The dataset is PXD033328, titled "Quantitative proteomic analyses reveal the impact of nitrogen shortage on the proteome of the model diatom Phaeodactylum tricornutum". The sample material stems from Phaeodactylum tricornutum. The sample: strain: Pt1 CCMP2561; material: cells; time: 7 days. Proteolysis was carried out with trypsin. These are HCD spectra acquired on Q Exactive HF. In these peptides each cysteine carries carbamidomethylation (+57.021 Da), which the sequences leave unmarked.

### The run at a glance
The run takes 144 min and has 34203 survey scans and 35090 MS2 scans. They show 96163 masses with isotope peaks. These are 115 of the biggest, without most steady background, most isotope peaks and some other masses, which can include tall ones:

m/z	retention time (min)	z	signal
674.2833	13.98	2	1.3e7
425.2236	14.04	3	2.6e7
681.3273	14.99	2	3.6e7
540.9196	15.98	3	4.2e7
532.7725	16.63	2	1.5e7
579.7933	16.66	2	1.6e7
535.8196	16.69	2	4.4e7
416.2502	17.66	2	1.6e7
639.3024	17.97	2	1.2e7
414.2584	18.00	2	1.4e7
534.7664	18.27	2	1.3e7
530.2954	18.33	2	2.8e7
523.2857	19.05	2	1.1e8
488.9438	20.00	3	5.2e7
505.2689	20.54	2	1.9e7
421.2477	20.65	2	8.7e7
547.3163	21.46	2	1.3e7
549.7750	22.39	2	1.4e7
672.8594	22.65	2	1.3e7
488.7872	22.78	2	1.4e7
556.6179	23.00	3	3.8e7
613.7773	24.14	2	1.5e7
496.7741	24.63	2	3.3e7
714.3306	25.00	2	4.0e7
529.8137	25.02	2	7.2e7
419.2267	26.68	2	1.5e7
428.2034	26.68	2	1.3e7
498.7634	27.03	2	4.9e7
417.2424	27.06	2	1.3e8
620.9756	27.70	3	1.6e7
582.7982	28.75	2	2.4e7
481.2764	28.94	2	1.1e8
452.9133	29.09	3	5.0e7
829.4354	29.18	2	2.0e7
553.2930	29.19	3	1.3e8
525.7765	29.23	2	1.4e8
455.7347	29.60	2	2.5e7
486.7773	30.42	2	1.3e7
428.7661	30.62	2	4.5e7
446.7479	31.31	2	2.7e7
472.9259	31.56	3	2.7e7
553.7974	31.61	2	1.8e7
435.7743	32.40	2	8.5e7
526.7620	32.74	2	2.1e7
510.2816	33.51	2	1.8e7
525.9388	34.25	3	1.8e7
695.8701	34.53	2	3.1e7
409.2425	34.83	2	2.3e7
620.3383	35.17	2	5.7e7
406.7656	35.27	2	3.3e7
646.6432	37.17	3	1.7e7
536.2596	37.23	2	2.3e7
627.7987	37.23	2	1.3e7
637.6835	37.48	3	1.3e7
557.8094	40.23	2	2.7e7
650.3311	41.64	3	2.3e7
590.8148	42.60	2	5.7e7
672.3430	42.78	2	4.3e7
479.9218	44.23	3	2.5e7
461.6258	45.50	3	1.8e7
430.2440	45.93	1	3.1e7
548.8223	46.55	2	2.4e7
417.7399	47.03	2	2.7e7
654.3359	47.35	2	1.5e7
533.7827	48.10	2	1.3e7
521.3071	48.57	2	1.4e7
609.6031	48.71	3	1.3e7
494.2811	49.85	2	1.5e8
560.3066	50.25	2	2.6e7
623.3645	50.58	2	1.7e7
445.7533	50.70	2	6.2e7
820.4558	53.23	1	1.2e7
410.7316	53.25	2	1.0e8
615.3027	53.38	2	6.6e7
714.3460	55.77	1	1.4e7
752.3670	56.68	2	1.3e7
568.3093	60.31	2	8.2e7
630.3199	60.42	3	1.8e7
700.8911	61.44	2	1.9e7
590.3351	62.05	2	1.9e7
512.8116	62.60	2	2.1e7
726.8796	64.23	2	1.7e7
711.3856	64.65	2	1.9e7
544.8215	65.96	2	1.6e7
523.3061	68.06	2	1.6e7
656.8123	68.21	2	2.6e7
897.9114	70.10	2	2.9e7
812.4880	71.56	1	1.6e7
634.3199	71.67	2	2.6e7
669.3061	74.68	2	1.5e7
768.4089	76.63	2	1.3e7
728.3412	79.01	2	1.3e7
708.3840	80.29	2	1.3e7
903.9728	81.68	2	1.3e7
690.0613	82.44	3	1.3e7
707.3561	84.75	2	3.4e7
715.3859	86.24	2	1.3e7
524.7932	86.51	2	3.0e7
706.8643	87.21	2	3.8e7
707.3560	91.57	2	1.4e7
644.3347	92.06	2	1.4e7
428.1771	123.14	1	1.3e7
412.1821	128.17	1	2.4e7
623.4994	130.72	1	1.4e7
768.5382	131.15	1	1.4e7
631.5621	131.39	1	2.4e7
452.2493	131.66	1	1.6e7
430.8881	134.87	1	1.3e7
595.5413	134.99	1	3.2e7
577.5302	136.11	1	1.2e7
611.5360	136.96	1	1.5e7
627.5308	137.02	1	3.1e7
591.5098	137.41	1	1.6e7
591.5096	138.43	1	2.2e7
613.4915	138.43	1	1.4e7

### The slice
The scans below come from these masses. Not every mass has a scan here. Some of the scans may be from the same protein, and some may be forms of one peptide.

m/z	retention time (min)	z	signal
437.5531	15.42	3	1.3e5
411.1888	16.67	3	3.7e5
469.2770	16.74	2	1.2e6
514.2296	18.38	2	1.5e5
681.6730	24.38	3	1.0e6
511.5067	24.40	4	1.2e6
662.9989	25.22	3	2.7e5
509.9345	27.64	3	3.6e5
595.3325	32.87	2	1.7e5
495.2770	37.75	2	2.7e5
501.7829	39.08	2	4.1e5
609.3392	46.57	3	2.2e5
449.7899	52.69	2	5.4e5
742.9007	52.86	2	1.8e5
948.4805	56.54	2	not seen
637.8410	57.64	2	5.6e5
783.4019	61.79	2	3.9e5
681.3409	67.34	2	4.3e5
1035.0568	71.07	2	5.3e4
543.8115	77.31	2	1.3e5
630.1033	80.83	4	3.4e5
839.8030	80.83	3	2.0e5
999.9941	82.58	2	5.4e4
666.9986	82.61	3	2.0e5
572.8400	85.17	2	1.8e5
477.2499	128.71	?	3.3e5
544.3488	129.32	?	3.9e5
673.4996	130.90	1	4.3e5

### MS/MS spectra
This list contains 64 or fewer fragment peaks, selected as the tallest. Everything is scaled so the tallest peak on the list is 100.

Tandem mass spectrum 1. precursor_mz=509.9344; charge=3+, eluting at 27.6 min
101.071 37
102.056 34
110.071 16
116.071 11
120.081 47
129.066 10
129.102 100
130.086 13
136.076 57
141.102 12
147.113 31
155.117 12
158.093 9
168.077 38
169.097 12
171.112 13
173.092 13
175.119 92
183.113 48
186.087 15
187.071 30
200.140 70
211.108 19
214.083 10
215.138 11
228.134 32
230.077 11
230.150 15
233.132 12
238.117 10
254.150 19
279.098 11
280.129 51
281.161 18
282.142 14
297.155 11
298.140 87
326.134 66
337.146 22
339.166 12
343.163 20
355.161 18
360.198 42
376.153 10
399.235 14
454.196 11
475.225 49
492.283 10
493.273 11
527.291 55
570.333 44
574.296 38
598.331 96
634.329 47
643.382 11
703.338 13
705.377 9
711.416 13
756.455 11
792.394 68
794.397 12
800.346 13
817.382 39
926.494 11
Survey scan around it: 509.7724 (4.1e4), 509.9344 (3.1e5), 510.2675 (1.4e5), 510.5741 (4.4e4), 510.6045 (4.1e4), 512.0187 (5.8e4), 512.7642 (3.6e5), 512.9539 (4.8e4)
Hits:
1) RLEQALNEVDNAR [99%]
From: Nucleoprotein TPR/MLP1 domain-containing protein (PHATRDRAFT_35556, B7FZR5)
Matched peaks: y1 +R 175.119 | y3 +NA 360.198 | y4 +D 475.225 | y4++ 238.117 | y5 +V 574.296 | y6 +E 703.338 | y7 +N 817.382 | b3 +RLE 399.235 | b4 +Q 527.291 | b5 +A 598.331 | b6 +L 711.416 | y1-NH3 158.093 | y6-H2O++ 343.163 | y7-NH3 800.346 | a5 570.333 | imm. Q 101.071 | imm. E 102.056

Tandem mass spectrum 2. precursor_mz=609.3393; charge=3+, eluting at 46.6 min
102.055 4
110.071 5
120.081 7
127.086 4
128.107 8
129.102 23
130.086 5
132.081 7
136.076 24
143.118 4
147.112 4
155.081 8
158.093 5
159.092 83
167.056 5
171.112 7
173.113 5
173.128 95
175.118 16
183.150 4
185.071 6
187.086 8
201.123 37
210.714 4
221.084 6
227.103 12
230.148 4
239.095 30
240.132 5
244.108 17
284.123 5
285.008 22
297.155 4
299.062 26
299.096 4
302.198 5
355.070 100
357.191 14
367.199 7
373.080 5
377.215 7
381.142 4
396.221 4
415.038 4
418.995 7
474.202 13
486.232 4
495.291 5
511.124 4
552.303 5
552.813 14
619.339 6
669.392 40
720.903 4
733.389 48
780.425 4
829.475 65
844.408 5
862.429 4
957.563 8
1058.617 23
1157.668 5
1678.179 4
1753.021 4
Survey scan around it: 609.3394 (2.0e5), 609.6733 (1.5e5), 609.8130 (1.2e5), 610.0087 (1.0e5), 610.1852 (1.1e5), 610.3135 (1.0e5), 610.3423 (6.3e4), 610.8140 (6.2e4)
Hits:
1) SLANGPEVTKPLLETTR [99%]
From: Enoyl-[acyl-carrier-protein] reductase (NADH) (PTTT1_LOCUS28402, A0A8J9S8F9)
Matched peaks: y1 +R 175.118 | y3 +TT 377.215 | y5 +LE 619.339 | y7 +PL 829.475 | y8 +K 957.563 | y9 +T 1058.617 | y13++ 720.903 | b2 +SL 201.123 | y1-NH3 158.093 | a2 173.128 | int. GPE 284.123 | imm. E 102.055

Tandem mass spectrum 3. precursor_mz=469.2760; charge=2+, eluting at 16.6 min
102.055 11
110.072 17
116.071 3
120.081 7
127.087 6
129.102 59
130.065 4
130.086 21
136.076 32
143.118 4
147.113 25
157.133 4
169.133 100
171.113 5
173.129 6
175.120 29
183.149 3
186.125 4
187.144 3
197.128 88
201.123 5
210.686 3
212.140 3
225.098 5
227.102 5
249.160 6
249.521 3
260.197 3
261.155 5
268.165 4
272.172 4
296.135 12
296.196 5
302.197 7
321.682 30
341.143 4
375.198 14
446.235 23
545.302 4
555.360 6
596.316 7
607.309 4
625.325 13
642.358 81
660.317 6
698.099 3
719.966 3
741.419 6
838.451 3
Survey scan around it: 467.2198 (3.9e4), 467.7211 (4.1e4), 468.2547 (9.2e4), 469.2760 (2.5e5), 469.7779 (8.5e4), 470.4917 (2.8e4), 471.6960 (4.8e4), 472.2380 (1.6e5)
Hits:
1) VPVPVANNK [99%]
From: Calmodulin (PHATRDRAFT_30394, B7GAU1)
Matched peaks: y1 +K 147.113 | y2 +N 261.155 | y3 +N 375.198 | y4 +A 446.235 | y5 +V 545.302 | y6 +P 642.358 | y6++ 321.682 | y7 +V 741.419 | b2 +VP 197.128 | b3 +V 296.196 | y1-H2O 129.102 | y1-NH3 130.086 | y6-NH3 625.325 | a2 169.133 | int. VA-CO 143.118 | int. VA 171.113 | int. PVA 268.165

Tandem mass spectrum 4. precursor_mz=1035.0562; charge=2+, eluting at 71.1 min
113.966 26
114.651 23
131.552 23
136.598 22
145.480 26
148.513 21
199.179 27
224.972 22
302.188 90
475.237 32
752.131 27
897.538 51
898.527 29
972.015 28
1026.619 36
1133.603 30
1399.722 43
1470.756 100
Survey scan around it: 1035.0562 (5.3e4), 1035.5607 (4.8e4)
Hits:
1) LLSEGVAGSDDKPLVIWNR [60%]
From: Oxidoreductase (PHATRDRAFT_17487, B7FPF9), if the peptide is right
Matched peaks: y3 +WNR 475.237 | y7 897.538 | y12 1399.722 | y13 +A 1470.756 | a2 199.179

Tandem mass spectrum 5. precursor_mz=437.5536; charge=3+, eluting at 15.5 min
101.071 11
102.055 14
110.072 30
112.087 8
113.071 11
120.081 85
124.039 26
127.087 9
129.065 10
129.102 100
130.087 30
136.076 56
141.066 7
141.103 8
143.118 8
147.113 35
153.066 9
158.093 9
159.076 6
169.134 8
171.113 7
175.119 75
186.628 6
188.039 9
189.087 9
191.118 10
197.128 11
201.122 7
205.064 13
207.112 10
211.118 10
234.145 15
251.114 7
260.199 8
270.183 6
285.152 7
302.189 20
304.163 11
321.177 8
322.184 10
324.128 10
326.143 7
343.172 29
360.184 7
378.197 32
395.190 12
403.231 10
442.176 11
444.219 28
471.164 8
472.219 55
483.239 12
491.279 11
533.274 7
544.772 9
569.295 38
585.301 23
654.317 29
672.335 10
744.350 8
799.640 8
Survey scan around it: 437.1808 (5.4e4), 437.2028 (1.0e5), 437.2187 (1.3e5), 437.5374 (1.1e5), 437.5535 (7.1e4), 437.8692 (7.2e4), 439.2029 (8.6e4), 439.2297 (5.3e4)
Hits:
1) ARDEISM[Oxidation]IGSSK at M+1 [99%]
From: Nucleoprotein TPR/MLP1 domain-containing protein (PHATRDRAFT_35556, B7FZR5)
Matched peaks: y1 +K 147.113 | y2 +S 234.145 | y3 +S 321.177 | y4 +G 378.197 | y5 +I 491.279 | b3 +ARD 343.172 | b4 +E 472.219 | b5 +I 585.301 | b6 +S 672.335 | y1-H2O 129.102 | y1-NH3 130.087 | y4-H2O 360.184 | b2-NH3 211.118 | b3-NH3 326.143 | b6-H2O 654.317 | a4 444.219 | imm. E 102.055 | imm. R-NH3 112.087

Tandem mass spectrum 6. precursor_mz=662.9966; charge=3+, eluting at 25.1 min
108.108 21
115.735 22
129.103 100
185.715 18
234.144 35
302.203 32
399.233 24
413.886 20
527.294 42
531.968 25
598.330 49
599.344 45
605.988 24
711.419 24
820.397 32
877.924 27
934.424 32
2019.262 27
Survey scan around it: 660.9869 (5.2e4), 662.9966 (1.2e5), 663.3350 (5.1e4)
Relative to scan 1, this peptide measures about 459.19 Da heavier. Recurring here: that scan's b3, b4, b5 and b6. Moved by the same mass: scan 1's y4 to 934.424 (y8 here).
Hits:
1) RLEQALNEVDNAREDSK [90%]
From: Nucleoprotein TPR/MLP1 domain-containing protein (PHATRDRAFT_35556, B7FZR5)
Matched peaks: y2 +SK 234.144 | y8 934.424 | b3 +RLE 399.233 | b4 +Q 527.294 | b5 +A 598.330 | b6 +L 711.419 | y1-H2O 129.103

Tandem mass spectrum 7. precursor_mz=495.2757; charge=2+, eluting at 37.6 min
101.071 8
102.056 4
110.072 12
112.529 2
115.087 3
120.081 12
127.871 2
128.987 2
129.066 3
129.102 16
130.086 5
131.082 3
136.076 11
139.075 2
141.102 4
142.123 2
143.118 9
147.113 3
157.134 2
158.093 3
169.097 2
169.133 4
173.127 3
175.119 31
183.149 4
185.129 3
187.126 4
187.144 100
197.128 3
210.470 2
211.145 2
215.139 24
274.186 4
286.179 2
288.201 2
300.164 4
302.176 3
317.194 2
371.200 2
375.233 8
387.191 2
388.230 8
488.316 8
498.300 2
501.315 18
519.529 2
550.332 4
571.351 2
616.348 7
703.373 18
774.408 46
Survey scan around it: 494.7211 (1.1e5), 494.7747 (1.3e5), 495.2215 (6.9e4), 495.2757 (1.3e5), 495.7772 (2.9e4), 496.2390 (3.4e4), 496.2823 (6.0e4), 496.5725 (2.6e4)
Hits:
1) TLASDLAAAR at M+1 [99%]
From: Nucleoprotein TPR/MLP1 domain-containing protein (PHATRDRAFT_35556, B7FZR5)
Matched peaks: y1 +R 175.119 | y3 +AA 317.194 | y4 +A 388.230 | y5 +L 501.315 | y6 +D 616.348 | y7 +S 703.373 | y8 +A 774.408 | b2 +TL 215.139 | b3 +A 286.179 | y1-NH3 158.093 | y3-NH3 300.164 | y4-NH3 371.200 | b2-H2O 197.128 | a2 187.144 | int. LA-CO 157.134 | int. LA 185.129 | int. LASD 387.191

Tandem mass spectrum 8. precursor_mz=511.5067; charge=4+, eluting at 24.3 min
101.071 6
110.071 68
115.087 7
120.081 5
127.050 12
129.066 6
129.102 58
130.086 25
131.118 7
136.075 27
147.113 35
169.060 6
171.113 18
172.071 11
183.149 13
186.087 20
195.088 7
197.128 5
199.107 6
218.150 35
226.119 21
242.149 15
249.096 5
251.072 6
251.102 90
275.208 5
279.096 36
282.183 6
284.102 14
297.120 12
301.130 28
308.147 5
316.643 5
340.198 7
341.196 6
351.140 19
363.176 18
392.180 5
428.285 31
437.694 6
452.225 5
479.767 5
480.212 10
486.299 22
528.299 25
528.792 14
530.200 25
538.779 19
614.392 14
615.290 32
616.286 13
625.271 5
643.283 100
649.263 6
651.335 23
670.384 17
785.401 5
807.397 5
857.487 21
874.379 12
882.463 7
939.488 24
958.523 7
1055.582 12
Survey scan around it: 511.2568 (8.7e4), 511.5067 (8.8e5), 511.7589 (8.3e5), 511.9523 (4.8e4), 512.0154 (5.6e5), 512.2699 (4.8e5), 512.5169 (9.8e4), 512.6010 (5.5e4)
Hits:
1) YHGDGLVPQHGPN[Deamidated]GNAPIAK [98%]
From: NADH dehydrogenase [ubiquinone] iron-sulfur protein 4, mitochondrial (PHATRDRAFT_48767, B7G8A8)
Matched peaks: y1 +K 147.113 | y2 +A 218.150 | y4 +PI 428.285 | y7 +GNA 670.384 | y9 +PN[Deamidated] 882.463 | y10 +G 939.488 | y11++ +H 538.779 | y13++ +PQ 651.335 | b2 +YH 301.130 | b5 +GDG 530.200 | b6 +L 643.283 | y1-H2O 129.102 | y1-NH3 130.086 | b6-H2O 625.271 | a6 615.290 | int. GL 171.113 | int. GN 172.071 | int. NA 186.087 | int. HG 195.088 | int. VP 197.128 | int. PQ 226.119 | int. API 282.183 | int. PQH 363.176 | imm. Q 101.071 | imm. H 110.071 | imm. Y 136.075

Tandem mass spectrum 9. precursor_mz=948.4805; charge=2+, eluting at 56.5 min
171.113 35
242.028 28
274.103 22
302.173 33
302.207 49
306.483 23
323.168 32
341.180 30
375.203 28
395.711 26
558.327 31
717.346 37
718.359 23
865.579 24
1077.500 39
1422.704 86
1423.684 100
Hits:
1) IGISTPTFSATTPESTQR at M+2 [60%]
From: Nucleoprotein TPR/MLP1 domain-containing protein (PHATRDRAFT_35556, B7FZR5), if the peptide is right
Matched peaks: y6 717.346 | y10 1077.500 | y13 +PTF 1422.704 | b2 +IG 171.113 | int. IST 302.173

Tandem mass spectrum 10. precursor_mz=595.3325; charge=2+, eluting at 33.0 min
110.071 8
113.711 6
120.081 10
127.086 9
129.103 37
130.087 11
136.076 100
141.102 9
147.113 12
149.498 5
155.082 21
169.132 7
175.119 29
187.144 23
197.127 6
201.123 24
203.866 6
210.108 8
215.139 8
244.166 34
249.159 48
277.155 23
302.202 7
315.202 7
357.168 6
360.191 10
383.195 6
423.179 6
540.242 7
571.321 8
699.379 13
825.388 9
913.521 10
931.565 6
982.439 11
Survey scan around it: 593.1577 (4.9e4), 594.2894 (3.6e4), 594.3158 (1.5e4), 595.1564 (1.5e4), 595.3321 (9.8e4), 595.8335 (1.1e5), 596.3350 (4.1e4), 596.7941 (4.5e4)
Hits:
1) YLTIQAANAPK [99%]
From: RRM domain-containing protein (PHATRDRAFT_44442, B7FU45)
Matched peaks: y1 +K 147.113 | y2 +P 244.166 | y3 +A 315.202 | y6 +AAN 571.321 | y7 +Q 699.379 | b2 +YL 277.155 | y1-H2O 129.103 | y1-NH3 130.087 | b3-H2O 360.191 | a2 249.159 | int. LT-CO 187.144 | int. LT-H2O 197.127 | int. LT 215.139 | imm. Y 136.076

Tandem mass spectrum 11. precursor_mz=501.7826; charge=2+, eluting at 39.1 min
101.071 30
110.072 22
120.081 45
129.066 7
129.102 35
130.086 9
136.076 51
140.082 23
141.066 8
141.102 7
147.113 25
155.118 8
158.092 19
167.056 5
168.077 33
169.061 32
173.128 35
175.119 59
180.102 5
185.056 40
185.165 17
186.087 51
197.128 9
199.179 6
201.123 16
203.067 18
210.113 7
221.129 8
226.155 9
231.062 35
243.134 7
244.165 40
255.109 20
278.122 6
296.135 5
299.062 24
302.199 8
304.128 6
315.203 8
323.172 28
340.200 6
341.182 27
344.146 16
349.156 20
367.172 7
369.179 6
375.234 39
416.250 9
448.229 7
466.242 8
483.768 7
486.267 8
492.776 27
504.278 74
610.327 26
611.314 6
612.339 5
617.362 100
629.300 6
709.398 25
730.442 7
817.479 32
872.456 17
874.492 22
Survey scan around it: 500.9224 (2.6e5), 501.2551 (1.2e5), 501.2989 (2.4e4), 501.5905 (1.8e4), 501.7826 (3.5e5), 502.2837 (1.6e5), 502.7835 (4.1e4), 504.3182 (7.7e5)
Hits:
1) QGSIIESIR [99%]
From: Nucleoprotein TPR/MLP1 domain-containing protein (PHATRDRAFT_35556, B7FZR5)
Matched peaks: y1 +R 175.119 | y3 +SI 375.234 | y4 +E 504.278 | y5 +I 617.362 | y6 +I 730.442 | y7 +S 817.479 | y8 +G 874.492 | b2 +QG 186.087 | y4-H2O 486.267 | b2-H2O 168.077 | b2-NH3 169.061 | b3-H2O 255.109 | b4-NH3 369.179 | a1 101.071 | a2 158.092 | precursor-H2O++ 492.776 | int. SI-CO 173.128 | int. SI 201.123 | int. IE 243.134

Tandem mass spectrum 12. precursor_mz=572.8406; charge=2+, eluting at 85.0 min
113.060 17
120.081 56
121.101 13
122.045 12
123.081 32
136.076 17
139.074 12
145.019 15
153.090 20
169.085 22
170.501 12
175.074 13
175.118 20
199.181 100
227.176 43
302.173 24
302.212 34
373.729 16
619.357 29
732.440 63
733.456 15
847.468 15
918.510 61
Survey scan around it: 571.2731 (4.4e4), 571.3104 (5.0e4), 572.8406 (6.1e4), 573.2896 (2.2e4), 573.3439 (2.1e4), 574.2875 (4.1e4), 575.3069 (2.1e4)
Hits:
1) LIADLPTVFR [99%]
From: Calmodulin (PHATRDRAFT_30394, B7GAU1)
Matched peaks: y1 +R 175.118 | y5 619.357 | y6 +L 732.440 | y7 +D 847.468 | y8 +A 918.510 | b2 +LI 227.176 | a2 199.181 | imm. F 120.081

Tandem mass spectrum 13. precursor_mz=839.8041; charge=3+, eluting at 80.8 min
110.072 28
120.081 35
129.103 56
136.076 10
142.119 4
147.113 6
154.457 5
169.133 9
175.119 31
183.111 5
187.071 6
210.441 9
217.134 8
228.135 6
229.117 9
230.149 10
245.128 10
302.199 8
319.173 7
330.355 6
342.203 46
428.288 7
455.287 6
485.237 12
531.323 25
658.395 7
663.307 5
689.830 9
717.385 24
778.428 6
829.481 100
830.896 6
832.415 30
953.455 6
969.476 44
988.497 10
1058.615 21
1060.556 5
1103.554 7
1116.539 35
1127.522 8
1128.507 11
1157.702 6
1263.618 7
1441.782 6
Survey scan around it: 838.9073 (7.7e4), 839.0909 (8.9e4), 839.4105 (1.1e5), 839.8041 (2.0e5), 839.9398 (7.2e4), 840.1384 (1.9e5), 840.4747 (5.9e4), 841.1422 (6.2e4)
Against scan 2, this peptide measures about 691.39 Da heavier. The peaks in common include scan 2's y1, y7 and y9.
Hits:
1) IDILVHSLAN[Deamidated]GPEVTKPLLETTR [90%]
From: Enoyl-[acyl-carrier-protein] reductase (NADH) (PTTT1_LOCUS28402, A0A8J9S8F9)
Matched peaks: y1 +R 175.119 | y7 829.481 | y9 +TK 1058.615 | y10 +V 1157.702 | y14++ 778.428 | b2 +ID 229.117 | b3 +I 342.203 | b4 +L 455.287 | b10-NH3 1060.556 | b14-H2O 1441.782 | imm. H 110.072

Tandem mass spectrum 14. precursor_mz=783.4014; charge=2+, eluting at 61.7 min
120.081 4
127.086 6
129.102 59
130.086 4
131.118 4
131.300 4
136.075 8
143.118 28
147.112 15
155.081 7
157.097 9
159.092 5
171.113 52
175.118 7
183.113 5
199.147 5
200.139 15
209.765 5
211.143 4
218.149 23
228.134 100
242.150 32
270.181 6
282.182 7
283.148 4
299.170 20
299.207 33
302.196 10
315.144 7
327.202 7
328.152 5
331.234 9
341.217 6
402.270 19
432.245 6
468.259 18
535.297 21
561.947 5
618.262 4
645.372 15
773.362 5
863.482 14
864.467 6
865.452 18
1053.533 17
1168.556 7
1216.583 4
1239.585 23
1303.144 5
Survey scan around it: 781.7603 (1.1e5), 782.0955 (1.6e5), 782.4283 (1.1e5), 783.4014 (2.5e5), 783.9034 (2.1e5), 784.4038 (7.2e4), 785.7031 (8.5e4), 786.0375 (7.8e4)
Hits:
1) VAGVADSTGYGWAIAK [99%]
From: Enoyl-[acyl-carrier-protein] reductase (NADH) (PTTT1_LOCUS28402, A0A8J9S8F9)
Matched peaks: y1 +K 147.112 | y2 +A 218.149 | y3 +I 331.234 | y4 +A 402.270 | y6 +GW 645.372 | y8 +GY 865.452 | y10 +ST 1053.533 | y11 +D 1168.556 | y12 +A 1239.585 | b2 +VA 171.113 | b3 +G 228.134 | b4 +V 327.202 | y1-H2O 129.102 | y1-NH3 130.086 | a2 143.118 | a3 200.139 | a4 299.207 | int. GV 157.097 | int. AGVA 299.170 | int. GWA 315.144 | imm. Y 136.075 | imm. W 159.092

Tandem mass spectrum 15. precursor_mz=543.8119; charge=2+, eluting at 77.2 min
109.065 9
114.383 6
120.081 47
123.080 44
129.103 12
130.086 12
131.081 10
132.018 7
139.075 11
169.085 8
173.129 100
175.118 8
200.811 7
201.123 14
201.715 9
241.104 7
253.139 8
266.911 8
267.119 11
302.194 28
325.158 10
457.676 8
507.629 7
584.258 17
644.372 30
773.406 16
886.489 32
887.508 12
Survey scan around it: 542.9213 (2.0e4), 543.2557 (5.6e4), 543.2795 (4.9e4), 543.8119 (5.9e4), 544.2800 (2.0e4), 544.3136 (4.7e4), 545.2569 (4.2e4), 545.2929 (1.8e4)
Hits:
1) SILEDLQLR [99%]
From: TAP42-like protein (PHATRDRAFT_43438, B7FS86)
Matched peaks: y1 +R 175.118 | y5 644.372 | y6 +E 773.406 | y7 +L 886.489 | b2 +SI 201.123 | a2 173.129

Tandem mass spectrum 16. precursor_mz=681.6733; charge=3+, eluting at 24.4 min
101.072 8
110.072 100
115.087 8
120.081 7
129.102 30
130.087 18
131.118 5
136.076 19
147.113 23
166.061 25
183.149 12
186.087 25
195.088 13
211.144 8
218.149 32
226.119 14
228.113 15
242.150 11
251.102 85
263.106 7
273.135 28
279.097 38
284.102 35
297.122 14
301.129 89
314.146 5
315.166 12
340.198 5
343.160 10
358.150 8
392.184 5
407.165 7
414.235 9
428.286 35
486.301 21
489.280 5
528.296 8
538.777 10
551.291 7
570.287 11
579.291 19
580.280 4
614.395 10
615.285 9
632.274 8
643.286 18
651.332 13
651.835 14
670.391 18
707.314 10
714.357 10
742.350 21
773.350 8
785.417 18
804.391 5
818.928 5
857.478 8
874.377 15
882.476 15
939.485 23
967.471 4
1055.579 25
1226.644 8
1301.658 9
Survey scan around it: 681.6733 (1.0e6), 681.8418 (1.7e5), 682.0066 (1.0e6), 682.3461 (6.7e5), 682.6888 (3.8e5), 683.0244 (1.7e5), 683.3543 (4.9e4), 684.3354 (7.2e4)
Same neutral mass as scan 8, in a different charge state and at about the same time. Recurring here: that scan's b6, y1, y2, y4, y7, y10, y11++ and y13++.
Hits:
1) YHGDGLVPQHGPN[Deamidated]GNAPIAK [98%]
From: NADH dehydrogenase [ubiquinone] iron-sulfur protein 4, mitochondrial (PHATRDRAFT_48767, B7G8A8)
Matched peaks: y1 +K 147.113 | y2 +A 218.149 | y4 +PI 428.286 | y7 +GNA 670.391 | y8 +N[Deamidated] 785.417 | y10 +GP 939.485 | y11++ +H 538.777 | y13 +PQ 1301.658 | y13++ 651.332 | b2 +YH 301.129 | b3 +G 358.150 | b6 +DGL 643.286 | b7 +V 742.350 | b9 +PQ 967.471 | y1-H2O 129.102 | y1-NH3 130.087 | b14-NH3++ 707.314 | a2 273.135 | a6 615.285 | a7 714.357 | int. PI-CO 183.149 | int. NA 186.087 | int. HG 195.088 | int. PI 211.144 | int. PQ 226.119 | int. GDGL 343.160 | int. HGPN[Deamidated] 407.165 | int. PQHGPN[Deamidated] 632.274 | imm. Q 101.072 | imm. H 110.072 | imm. Y 136.076 | y13++ isotope 651.835

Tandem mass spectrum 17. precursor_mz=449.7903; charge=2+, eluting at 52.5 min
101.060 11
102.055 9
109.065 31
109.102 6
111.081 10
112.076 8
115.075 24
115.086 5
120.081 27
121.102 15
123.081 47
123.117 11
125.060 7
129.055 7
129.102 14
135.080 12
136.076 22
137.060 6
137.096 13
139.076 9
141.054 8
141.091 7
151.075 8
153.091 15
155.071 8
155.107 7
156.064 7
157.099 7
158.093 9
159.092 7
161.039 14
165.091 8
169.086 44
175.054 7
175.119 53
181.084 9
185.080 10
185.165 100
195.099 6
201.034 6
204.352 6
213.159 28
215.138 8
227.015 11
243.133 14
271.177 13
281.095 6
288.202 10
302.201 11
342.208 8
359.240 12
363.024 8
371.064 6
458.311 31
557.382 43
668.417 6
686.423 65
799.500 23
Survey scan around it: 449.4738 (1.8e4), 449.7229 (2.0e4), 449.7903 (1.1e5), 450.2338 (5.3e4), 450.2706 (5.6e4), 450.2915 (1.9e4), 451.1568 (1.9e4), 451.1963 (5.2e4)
Hits:
1) VLEVVALR [99%]
From: RRM domain-containing protein (PTTT1_LOCUS7161, A0A8J9X1Q4)
Matched peaks: y1 +R 175.119 | y2 +L 288.202 | y3 +A 359.240 | y4 +V 458.311 | y5 +V 557.382 | y6 +E 686.423 | y7 +L 799.500 | b2 +VL 213.159 | b3 +E 342.208 | y1-NH3 158.093 | y2-NH3 271.177 | y6-H2O 668.417 | a2 185.165 | int. LE-CO 215.138 | int. LE 243.133 | imm. E 102.055

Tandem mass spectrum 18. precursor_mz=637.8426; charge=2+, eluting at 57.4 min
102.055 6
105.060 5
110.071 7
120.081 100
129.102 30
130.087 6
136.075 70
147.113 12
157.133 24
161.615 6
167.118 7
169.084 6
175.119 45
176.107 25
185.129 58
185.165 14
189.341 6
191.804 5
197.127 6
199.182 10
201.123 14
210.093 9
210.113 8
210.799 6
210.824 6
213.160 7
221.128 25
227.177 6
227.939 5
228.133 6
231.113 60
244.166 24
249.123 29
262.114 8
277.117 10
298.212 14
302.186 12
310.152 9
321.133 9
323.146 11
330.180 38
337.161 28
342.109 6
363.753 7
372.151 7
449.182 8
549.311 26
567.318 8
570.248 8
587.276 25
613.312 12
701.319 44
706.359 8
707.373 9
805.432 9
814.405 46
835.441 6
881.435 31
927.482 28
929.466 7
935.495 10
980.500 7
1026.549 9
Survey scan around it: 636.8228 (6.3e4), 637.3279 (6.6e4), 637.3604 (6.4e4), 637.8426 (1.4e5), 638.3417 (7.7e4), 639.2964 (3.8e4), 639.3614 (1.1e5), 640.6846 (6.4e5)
Hits:
1) FTVLLNGPEER [99%]
From: Calmodulin (PHATRDRAFT_30394, B7GAU1)
Matched peaks: y1 +R 175.119 | y5 587.276 | y6 +N 701.319 | y7 +L 814.405 | y8 +L 927.482 | y9 +V 1026.549 | b2 +FT 249.123 | y5-NH3 570.248 | b2-H2O 231.113 | b3-H2O 330.180 | a2 221.128 | int. VL-CO 185.165 | int. LL-CO 199.182 | int. TV 201.123 | int. VL 213.160 | int. LL 227.177 | int. LN 228.133 | imm. E 102.055 | imm. F 120.081

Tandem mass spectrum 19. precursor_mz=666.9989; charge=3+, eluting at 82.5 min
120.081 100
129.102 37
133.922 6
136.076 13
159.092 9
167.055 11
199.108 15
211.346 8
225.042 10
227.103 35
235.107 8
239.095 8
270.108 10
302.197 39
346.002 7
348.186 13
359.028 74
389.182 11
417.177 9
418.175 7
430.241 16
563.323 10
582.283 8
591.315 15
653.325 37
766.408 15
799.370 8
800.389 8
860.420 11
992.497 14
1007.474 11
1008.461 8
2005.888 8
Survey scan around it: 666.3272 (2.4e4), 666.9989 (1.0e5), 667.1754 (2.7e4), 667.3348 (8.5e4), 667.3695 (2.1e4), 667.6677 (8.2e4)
Hits:
1) KYDLAPGDFPEIASFSNK [90%]
From: Calmodulin (PHATRDRAFT_30394, B7GAU1)
Matched peaks: y3 +SNK 348.186 | y5 +SF 582.283 | y6 +A 653.325 | y7 +I 766.408 | y9 +PE 992.497 | b5 591.315 | b8 +PGD 860.420 | b9 +F 1007.474 | y1-H2O 129.102 | b3-H2O 389.182 | int. PE-CO 199.108 | int. PE 227.103 | int. SF 235.107 | int. PGD 270.108 | int. PGDF 417.177 | imm. F 120.081 | imm. Y 136.076

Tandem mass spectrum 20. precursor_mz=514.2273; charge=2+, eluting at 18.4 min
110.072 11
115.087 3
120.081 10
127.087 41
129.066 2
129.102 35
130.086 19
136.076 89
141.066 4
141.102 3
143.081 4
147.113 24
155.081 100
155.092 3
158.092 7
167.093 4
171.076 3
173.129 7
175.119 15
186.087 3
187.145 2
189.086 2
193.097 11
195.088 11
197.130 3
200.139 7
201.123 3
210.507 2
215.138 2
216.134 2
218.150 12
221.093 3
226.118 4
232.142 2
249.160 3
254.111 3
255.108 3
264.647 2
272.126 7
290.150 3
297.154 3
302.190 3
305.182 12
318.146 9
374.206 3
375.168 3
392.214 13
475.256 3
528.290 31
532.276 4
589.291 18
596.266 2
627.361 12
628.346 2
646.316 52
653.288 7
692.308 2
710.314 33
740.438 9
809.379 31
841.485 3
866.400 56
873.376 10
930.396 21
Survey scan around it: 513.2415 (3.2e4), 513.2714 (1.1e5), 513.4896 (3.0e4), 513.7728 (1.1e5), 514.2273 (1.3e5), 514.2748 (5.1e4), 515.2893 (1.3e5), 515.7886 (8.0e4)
Hits:
1) PGYGGGM[Oxidation]SSAK [99%]
From: Enoyl-[acyl-carrier-protein] reductase (NADH) (PTTT1_LOCUS28402, A0A8J9S8F9)
Matched peaks: y1 +K 147.113 | y2 +A 218.150 | y3 +S 305.182 | y4 +S 392.214 | y6 +GM[Oxidation] 596.266 | y7 +G 653.288 | y8 +G 710.314 | y9 +Y 873.376 | y10 +G 930.396 | b2 +PG 155.081 | b3 +Y 318.146 | b4 +G 375.168 | y1-H2O 129.102 | y1-NH3 130.086 | y2-H2O 200.139 | y2-NH3 201.123 | y4-H2O 374.206 | y6-CH4SO 532.276 | y7-CH4SO 589.291 | y8-CH4SO 646.316 | y8-H2O 692.308 | y9-CH4SO 809.379 | y10-CH4SO 866.400 | a2 127.087 | a3 290.150 | int. GY-CO 193.097 | int. GY 221.093 | imm. Y 136.076

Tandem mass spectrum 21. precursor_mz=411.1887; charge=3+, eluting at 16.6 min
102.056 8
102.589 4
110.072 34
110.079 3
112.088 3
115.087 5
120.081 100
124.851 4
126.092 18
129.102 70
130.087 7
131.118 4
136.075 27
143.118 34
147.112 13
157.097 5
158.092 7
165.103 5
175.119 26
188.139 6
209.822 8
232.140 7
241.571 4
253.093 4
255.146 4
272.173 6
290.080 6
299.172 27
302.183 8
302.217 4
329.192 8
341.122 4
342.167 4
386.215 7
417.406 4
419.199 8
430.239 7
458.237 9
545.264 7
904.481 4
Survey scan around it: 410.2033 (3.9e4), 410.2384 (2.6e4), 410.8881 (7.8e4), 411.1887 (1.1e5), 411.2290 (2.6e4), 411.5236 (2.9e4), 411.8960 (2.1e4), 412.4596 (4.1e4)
Hits:
1) FCELHDTPGR [99%]
From: Biotin carboxylase (ACC2, B7GEB5)
Matched peaks: y1 +R 175.119 | y2 +G 232.140 | y3 +P 329.192 | y4 +T 430.239 | y5 +D 545.264 | y1-NH3 158.092 | imm. E 102.056 | imm. H 110.072 | imm. R-NH3 112.088 | imm. F 120.081

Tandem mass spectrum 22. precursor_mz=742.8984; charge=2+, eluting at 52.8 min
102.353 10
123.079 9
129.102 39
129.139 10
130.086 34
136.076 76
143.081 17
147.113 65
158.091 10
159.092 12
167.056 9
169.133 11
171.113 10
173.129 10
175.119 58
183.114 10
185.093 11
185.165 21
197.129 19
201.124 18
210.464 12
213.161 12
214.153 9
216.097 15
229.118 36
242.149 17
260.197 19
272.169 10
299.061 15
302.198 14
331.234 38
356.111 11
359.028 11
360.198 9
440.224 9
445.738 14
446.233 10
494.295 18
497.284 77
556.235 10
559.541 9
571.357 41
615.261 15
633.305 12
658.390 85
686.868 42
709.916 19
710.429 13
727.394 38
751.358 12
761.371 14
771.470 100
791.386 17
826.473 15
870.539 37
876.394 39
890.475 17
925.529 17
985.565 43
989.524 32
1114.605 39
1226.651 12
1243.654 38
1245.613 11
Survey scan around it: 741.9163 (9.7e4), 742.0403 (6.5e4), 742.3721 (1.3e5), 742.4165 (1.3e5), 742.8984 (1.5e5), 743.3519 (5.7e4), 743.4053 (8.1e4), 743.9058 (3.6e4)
Hits:
1) AAVEEDVISPVTVR [99%]
From: NADH dehydrogenase [ubiquinone] iron-sulfur protein 4, mitochondrial (PHATRDRAFT_48767, B7G8A8)
Matched peaks: y1 +R 175.119 | y5 571.357 | y6 +S 658.390 | y7 +I 771.470 | y8 +V 870.539 | y9 +D 985.565 | y10 +E 1114.605 | y11 +E 1243.654 | b2 +AA 143.081 | b3 +V 242.149 | b6 +EED 615.261 | y1-NH3 158.091 | a3 214.153

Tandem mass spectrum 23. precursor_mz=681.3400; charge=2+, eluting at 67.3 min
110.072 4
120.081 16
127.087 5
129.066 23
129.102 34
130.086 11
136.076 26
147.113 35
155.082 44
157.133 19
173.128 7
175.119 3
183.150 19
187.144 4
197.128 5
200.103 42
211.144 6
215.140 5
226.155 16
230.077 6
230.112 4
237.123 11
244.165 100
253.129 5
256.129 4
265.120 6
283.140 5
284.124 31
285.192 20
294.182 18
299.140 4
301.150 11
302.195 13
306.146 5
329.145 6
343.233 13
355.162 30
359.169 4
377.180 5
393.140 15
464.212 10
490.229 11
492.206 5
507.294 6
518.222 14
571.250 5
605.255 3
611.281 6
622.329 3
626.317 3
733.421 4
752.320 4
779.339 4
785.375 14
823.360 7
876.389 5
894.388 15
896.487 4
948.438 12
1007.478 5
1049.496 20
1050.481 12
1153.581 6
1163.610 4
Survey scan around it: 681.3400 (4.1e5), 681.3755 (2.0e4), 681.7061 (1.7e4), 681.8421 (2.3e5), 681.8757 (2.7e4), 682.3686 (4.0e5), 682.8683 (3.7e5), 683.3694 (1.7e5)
Hits:
1) AGAITYYDNVFK [99%]
From: Formamidase (PTTT1_LOCUS40112, A0A8J9XAC2)
Matched peaks: y1 +K 147.113 | y2 +F 294.182 | y4 +NV 507.294 | y7 +YYD 948.438 | y8 +T 1049.496 | b2 +AG 129.066 | b3 +A 200.103 | y1-H2O 129.102 | y1-NH3 130.086 | b10-H2O 1050.481 | int. DNV 329.145 | int. YDN 393.140 | int. YDNV 492.206 | imm. F 120.081 | imm. Y 136.076

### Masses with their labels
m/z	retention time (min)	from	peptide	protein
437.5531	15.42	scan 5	ARDEISM[Oxidation]IGSSK at M+1	Nucleoprotein TPR/MLP1 domain-containing protein (B7FZR5)
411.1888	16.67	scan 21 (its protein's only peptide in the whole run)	FCELHDTPGR	ACC2 (rests on one peptide)
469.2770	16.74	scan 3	VPVPVANNK	Calmodulin (B7GAU1)
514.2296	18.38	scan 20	PGYGGGM[Oxidation]SSAK	Enoyl-[acyl-carrier-protein] reductase (NADH) (A0A8J9S8F9)
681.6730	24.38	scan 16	YHGDGLVPQHGPN[Deamidated]GNAPIAK	NADH dehydrogenase [ubiquinone] iron-sulfur protein 4, mitochondrial (B7G8A8)
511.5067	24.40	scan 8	YHGDGLVPQHGPN[Deamidated]GNAPIAK	NADH dehydrogenase [ubiquinone] iron-sulfur protein 4, mitochondrial (B7G8A8)
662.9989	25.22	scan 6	RLEQALNEVDNAREDSK	Nucleoprotein TPR/MLP1 domain-containing protein (B7FZR5)
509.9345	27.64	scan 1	RLEQALNEVDNAR	Nucleoprotein TPR/MLP1 domain-containing protein (B7FZR5)
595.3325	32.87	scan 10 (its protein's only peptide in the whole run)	YLTIQAANAPK	RRM domain-containing protein (B7FU45) (rests on one peptide)
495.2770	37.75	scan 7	TLASDLAAAR at M+1	Nucleoprotein TPR/MLP1 domain-containing protein (B7FZR5)
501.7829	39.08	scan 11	QGSIIESIR	Nucleoprotein TPR/MLP1 domain-containing protein (B7FZR5)
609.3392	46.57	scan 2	SLANGPEVTKPLLETTR	Enoyl-[acyl-carrier-protein] reductase (NADH) (A0A8J9S8F9)
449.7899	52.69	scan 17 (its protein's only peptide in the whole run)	VLEVVALR	RRM domain-containing protein (A0A8J9X1Q4) (rests on one peptide)
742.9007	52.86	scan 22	AAVEEDVISPVTVR	NADH dehydrogenase [ubiquinone] iron-sulfur protein 4, mitochondrial (B7G8A8)
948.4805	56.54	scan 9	IGISTPTFSATTPESTQR at M+2 (uncertain)	Nucleoprotein TPR/MLP1 domain-containing protein (B7FZR5), if the peptide is right
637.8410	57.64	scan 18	FTVLLNGPEER	Calmodulin (B7GAU1)
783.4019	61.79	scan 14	VAGVADSTGYGWAIAK	Enoyl-[acyl-carrier-protein] reductase (NADH) (A0A8J9S8F9)
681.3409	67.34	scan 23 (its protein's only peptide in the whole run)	AGAITYYDNVFK	Formamidase (A0A8J9XAC2) (rests on one peptide)
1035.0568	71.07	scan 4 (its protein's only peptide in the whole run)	LLSEGVAGSDDKPLVIWNR (uncertain)	Oxidoreductase (B7FPF9), if the peptide is right (rests on one peptide)
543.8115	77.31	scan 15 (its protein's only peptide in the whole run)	SILEDLQLR	TAP42-like protein (B7FS86) (rests on one peptide)
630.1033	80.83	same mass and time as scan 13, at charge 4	IDILVHSLAN[Deamidated]GPEVTKPLLETTR	Enoyl-[acyl-carrier-protein] reductase (NADH) (A0A8J9S8F9)
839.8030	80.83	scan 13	IDILVHSLAN[Deamidated]GPEVTKPLLETTR	Enoyl-[acyl-carrier-protein] reductase (NADH) (A0A8J9S8F9)
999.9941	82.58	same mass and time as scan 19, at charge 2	KYDLAPGDFPEIASFSNK	Calmodulin (B7GAU1)
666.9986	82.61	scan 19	KYDLAPGDFPEIASFSNK	Calmodulin (B7GAU1)
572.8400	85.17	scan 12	LIADLPTVFR	Calmodulin (B7GAU1)
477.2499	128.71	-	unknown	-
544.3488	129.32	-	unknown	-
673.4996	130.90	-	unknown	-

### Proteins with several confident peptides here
- Scans 1, 5, 6, 7 and 11: 5 peptides of Nucleoprotein TPR/MLP1 domain-containing protein (PHATRDRAFT_35556, B7FZR5). These scans cover residues 426-442, 598-607, 676-687 and 753-761 of its 1902 residues. Scan 9 may belong here too.
- Scans 2, 13, 14 and 20: 4 peptides of Enoyl-[acyl-carrier-protein] reductase (NADH) (PTTT1_LOCUS28402, A0A8J9S8F9). These scans cover residues 14-29, 121-143 and 187-197 of its 310 residues.
- Scans 3, 12, 18 and 19: 4 peptides of Calmodulin (PHATRDRAFT_30394, B7GAU1). These scans cover residues 102-112, 336-345, 350-367 and 425-433 of its 559 residues.
- Scans 8, 16 and 22: 2 peptides of NADH dehydrogenase [ubiquinone] iron-sulfur protein 4, mitochondrial (PHATRDRAFT_48767, B7G8A8). These scans cover residues 92-105 and 286-305 of its 314 residues.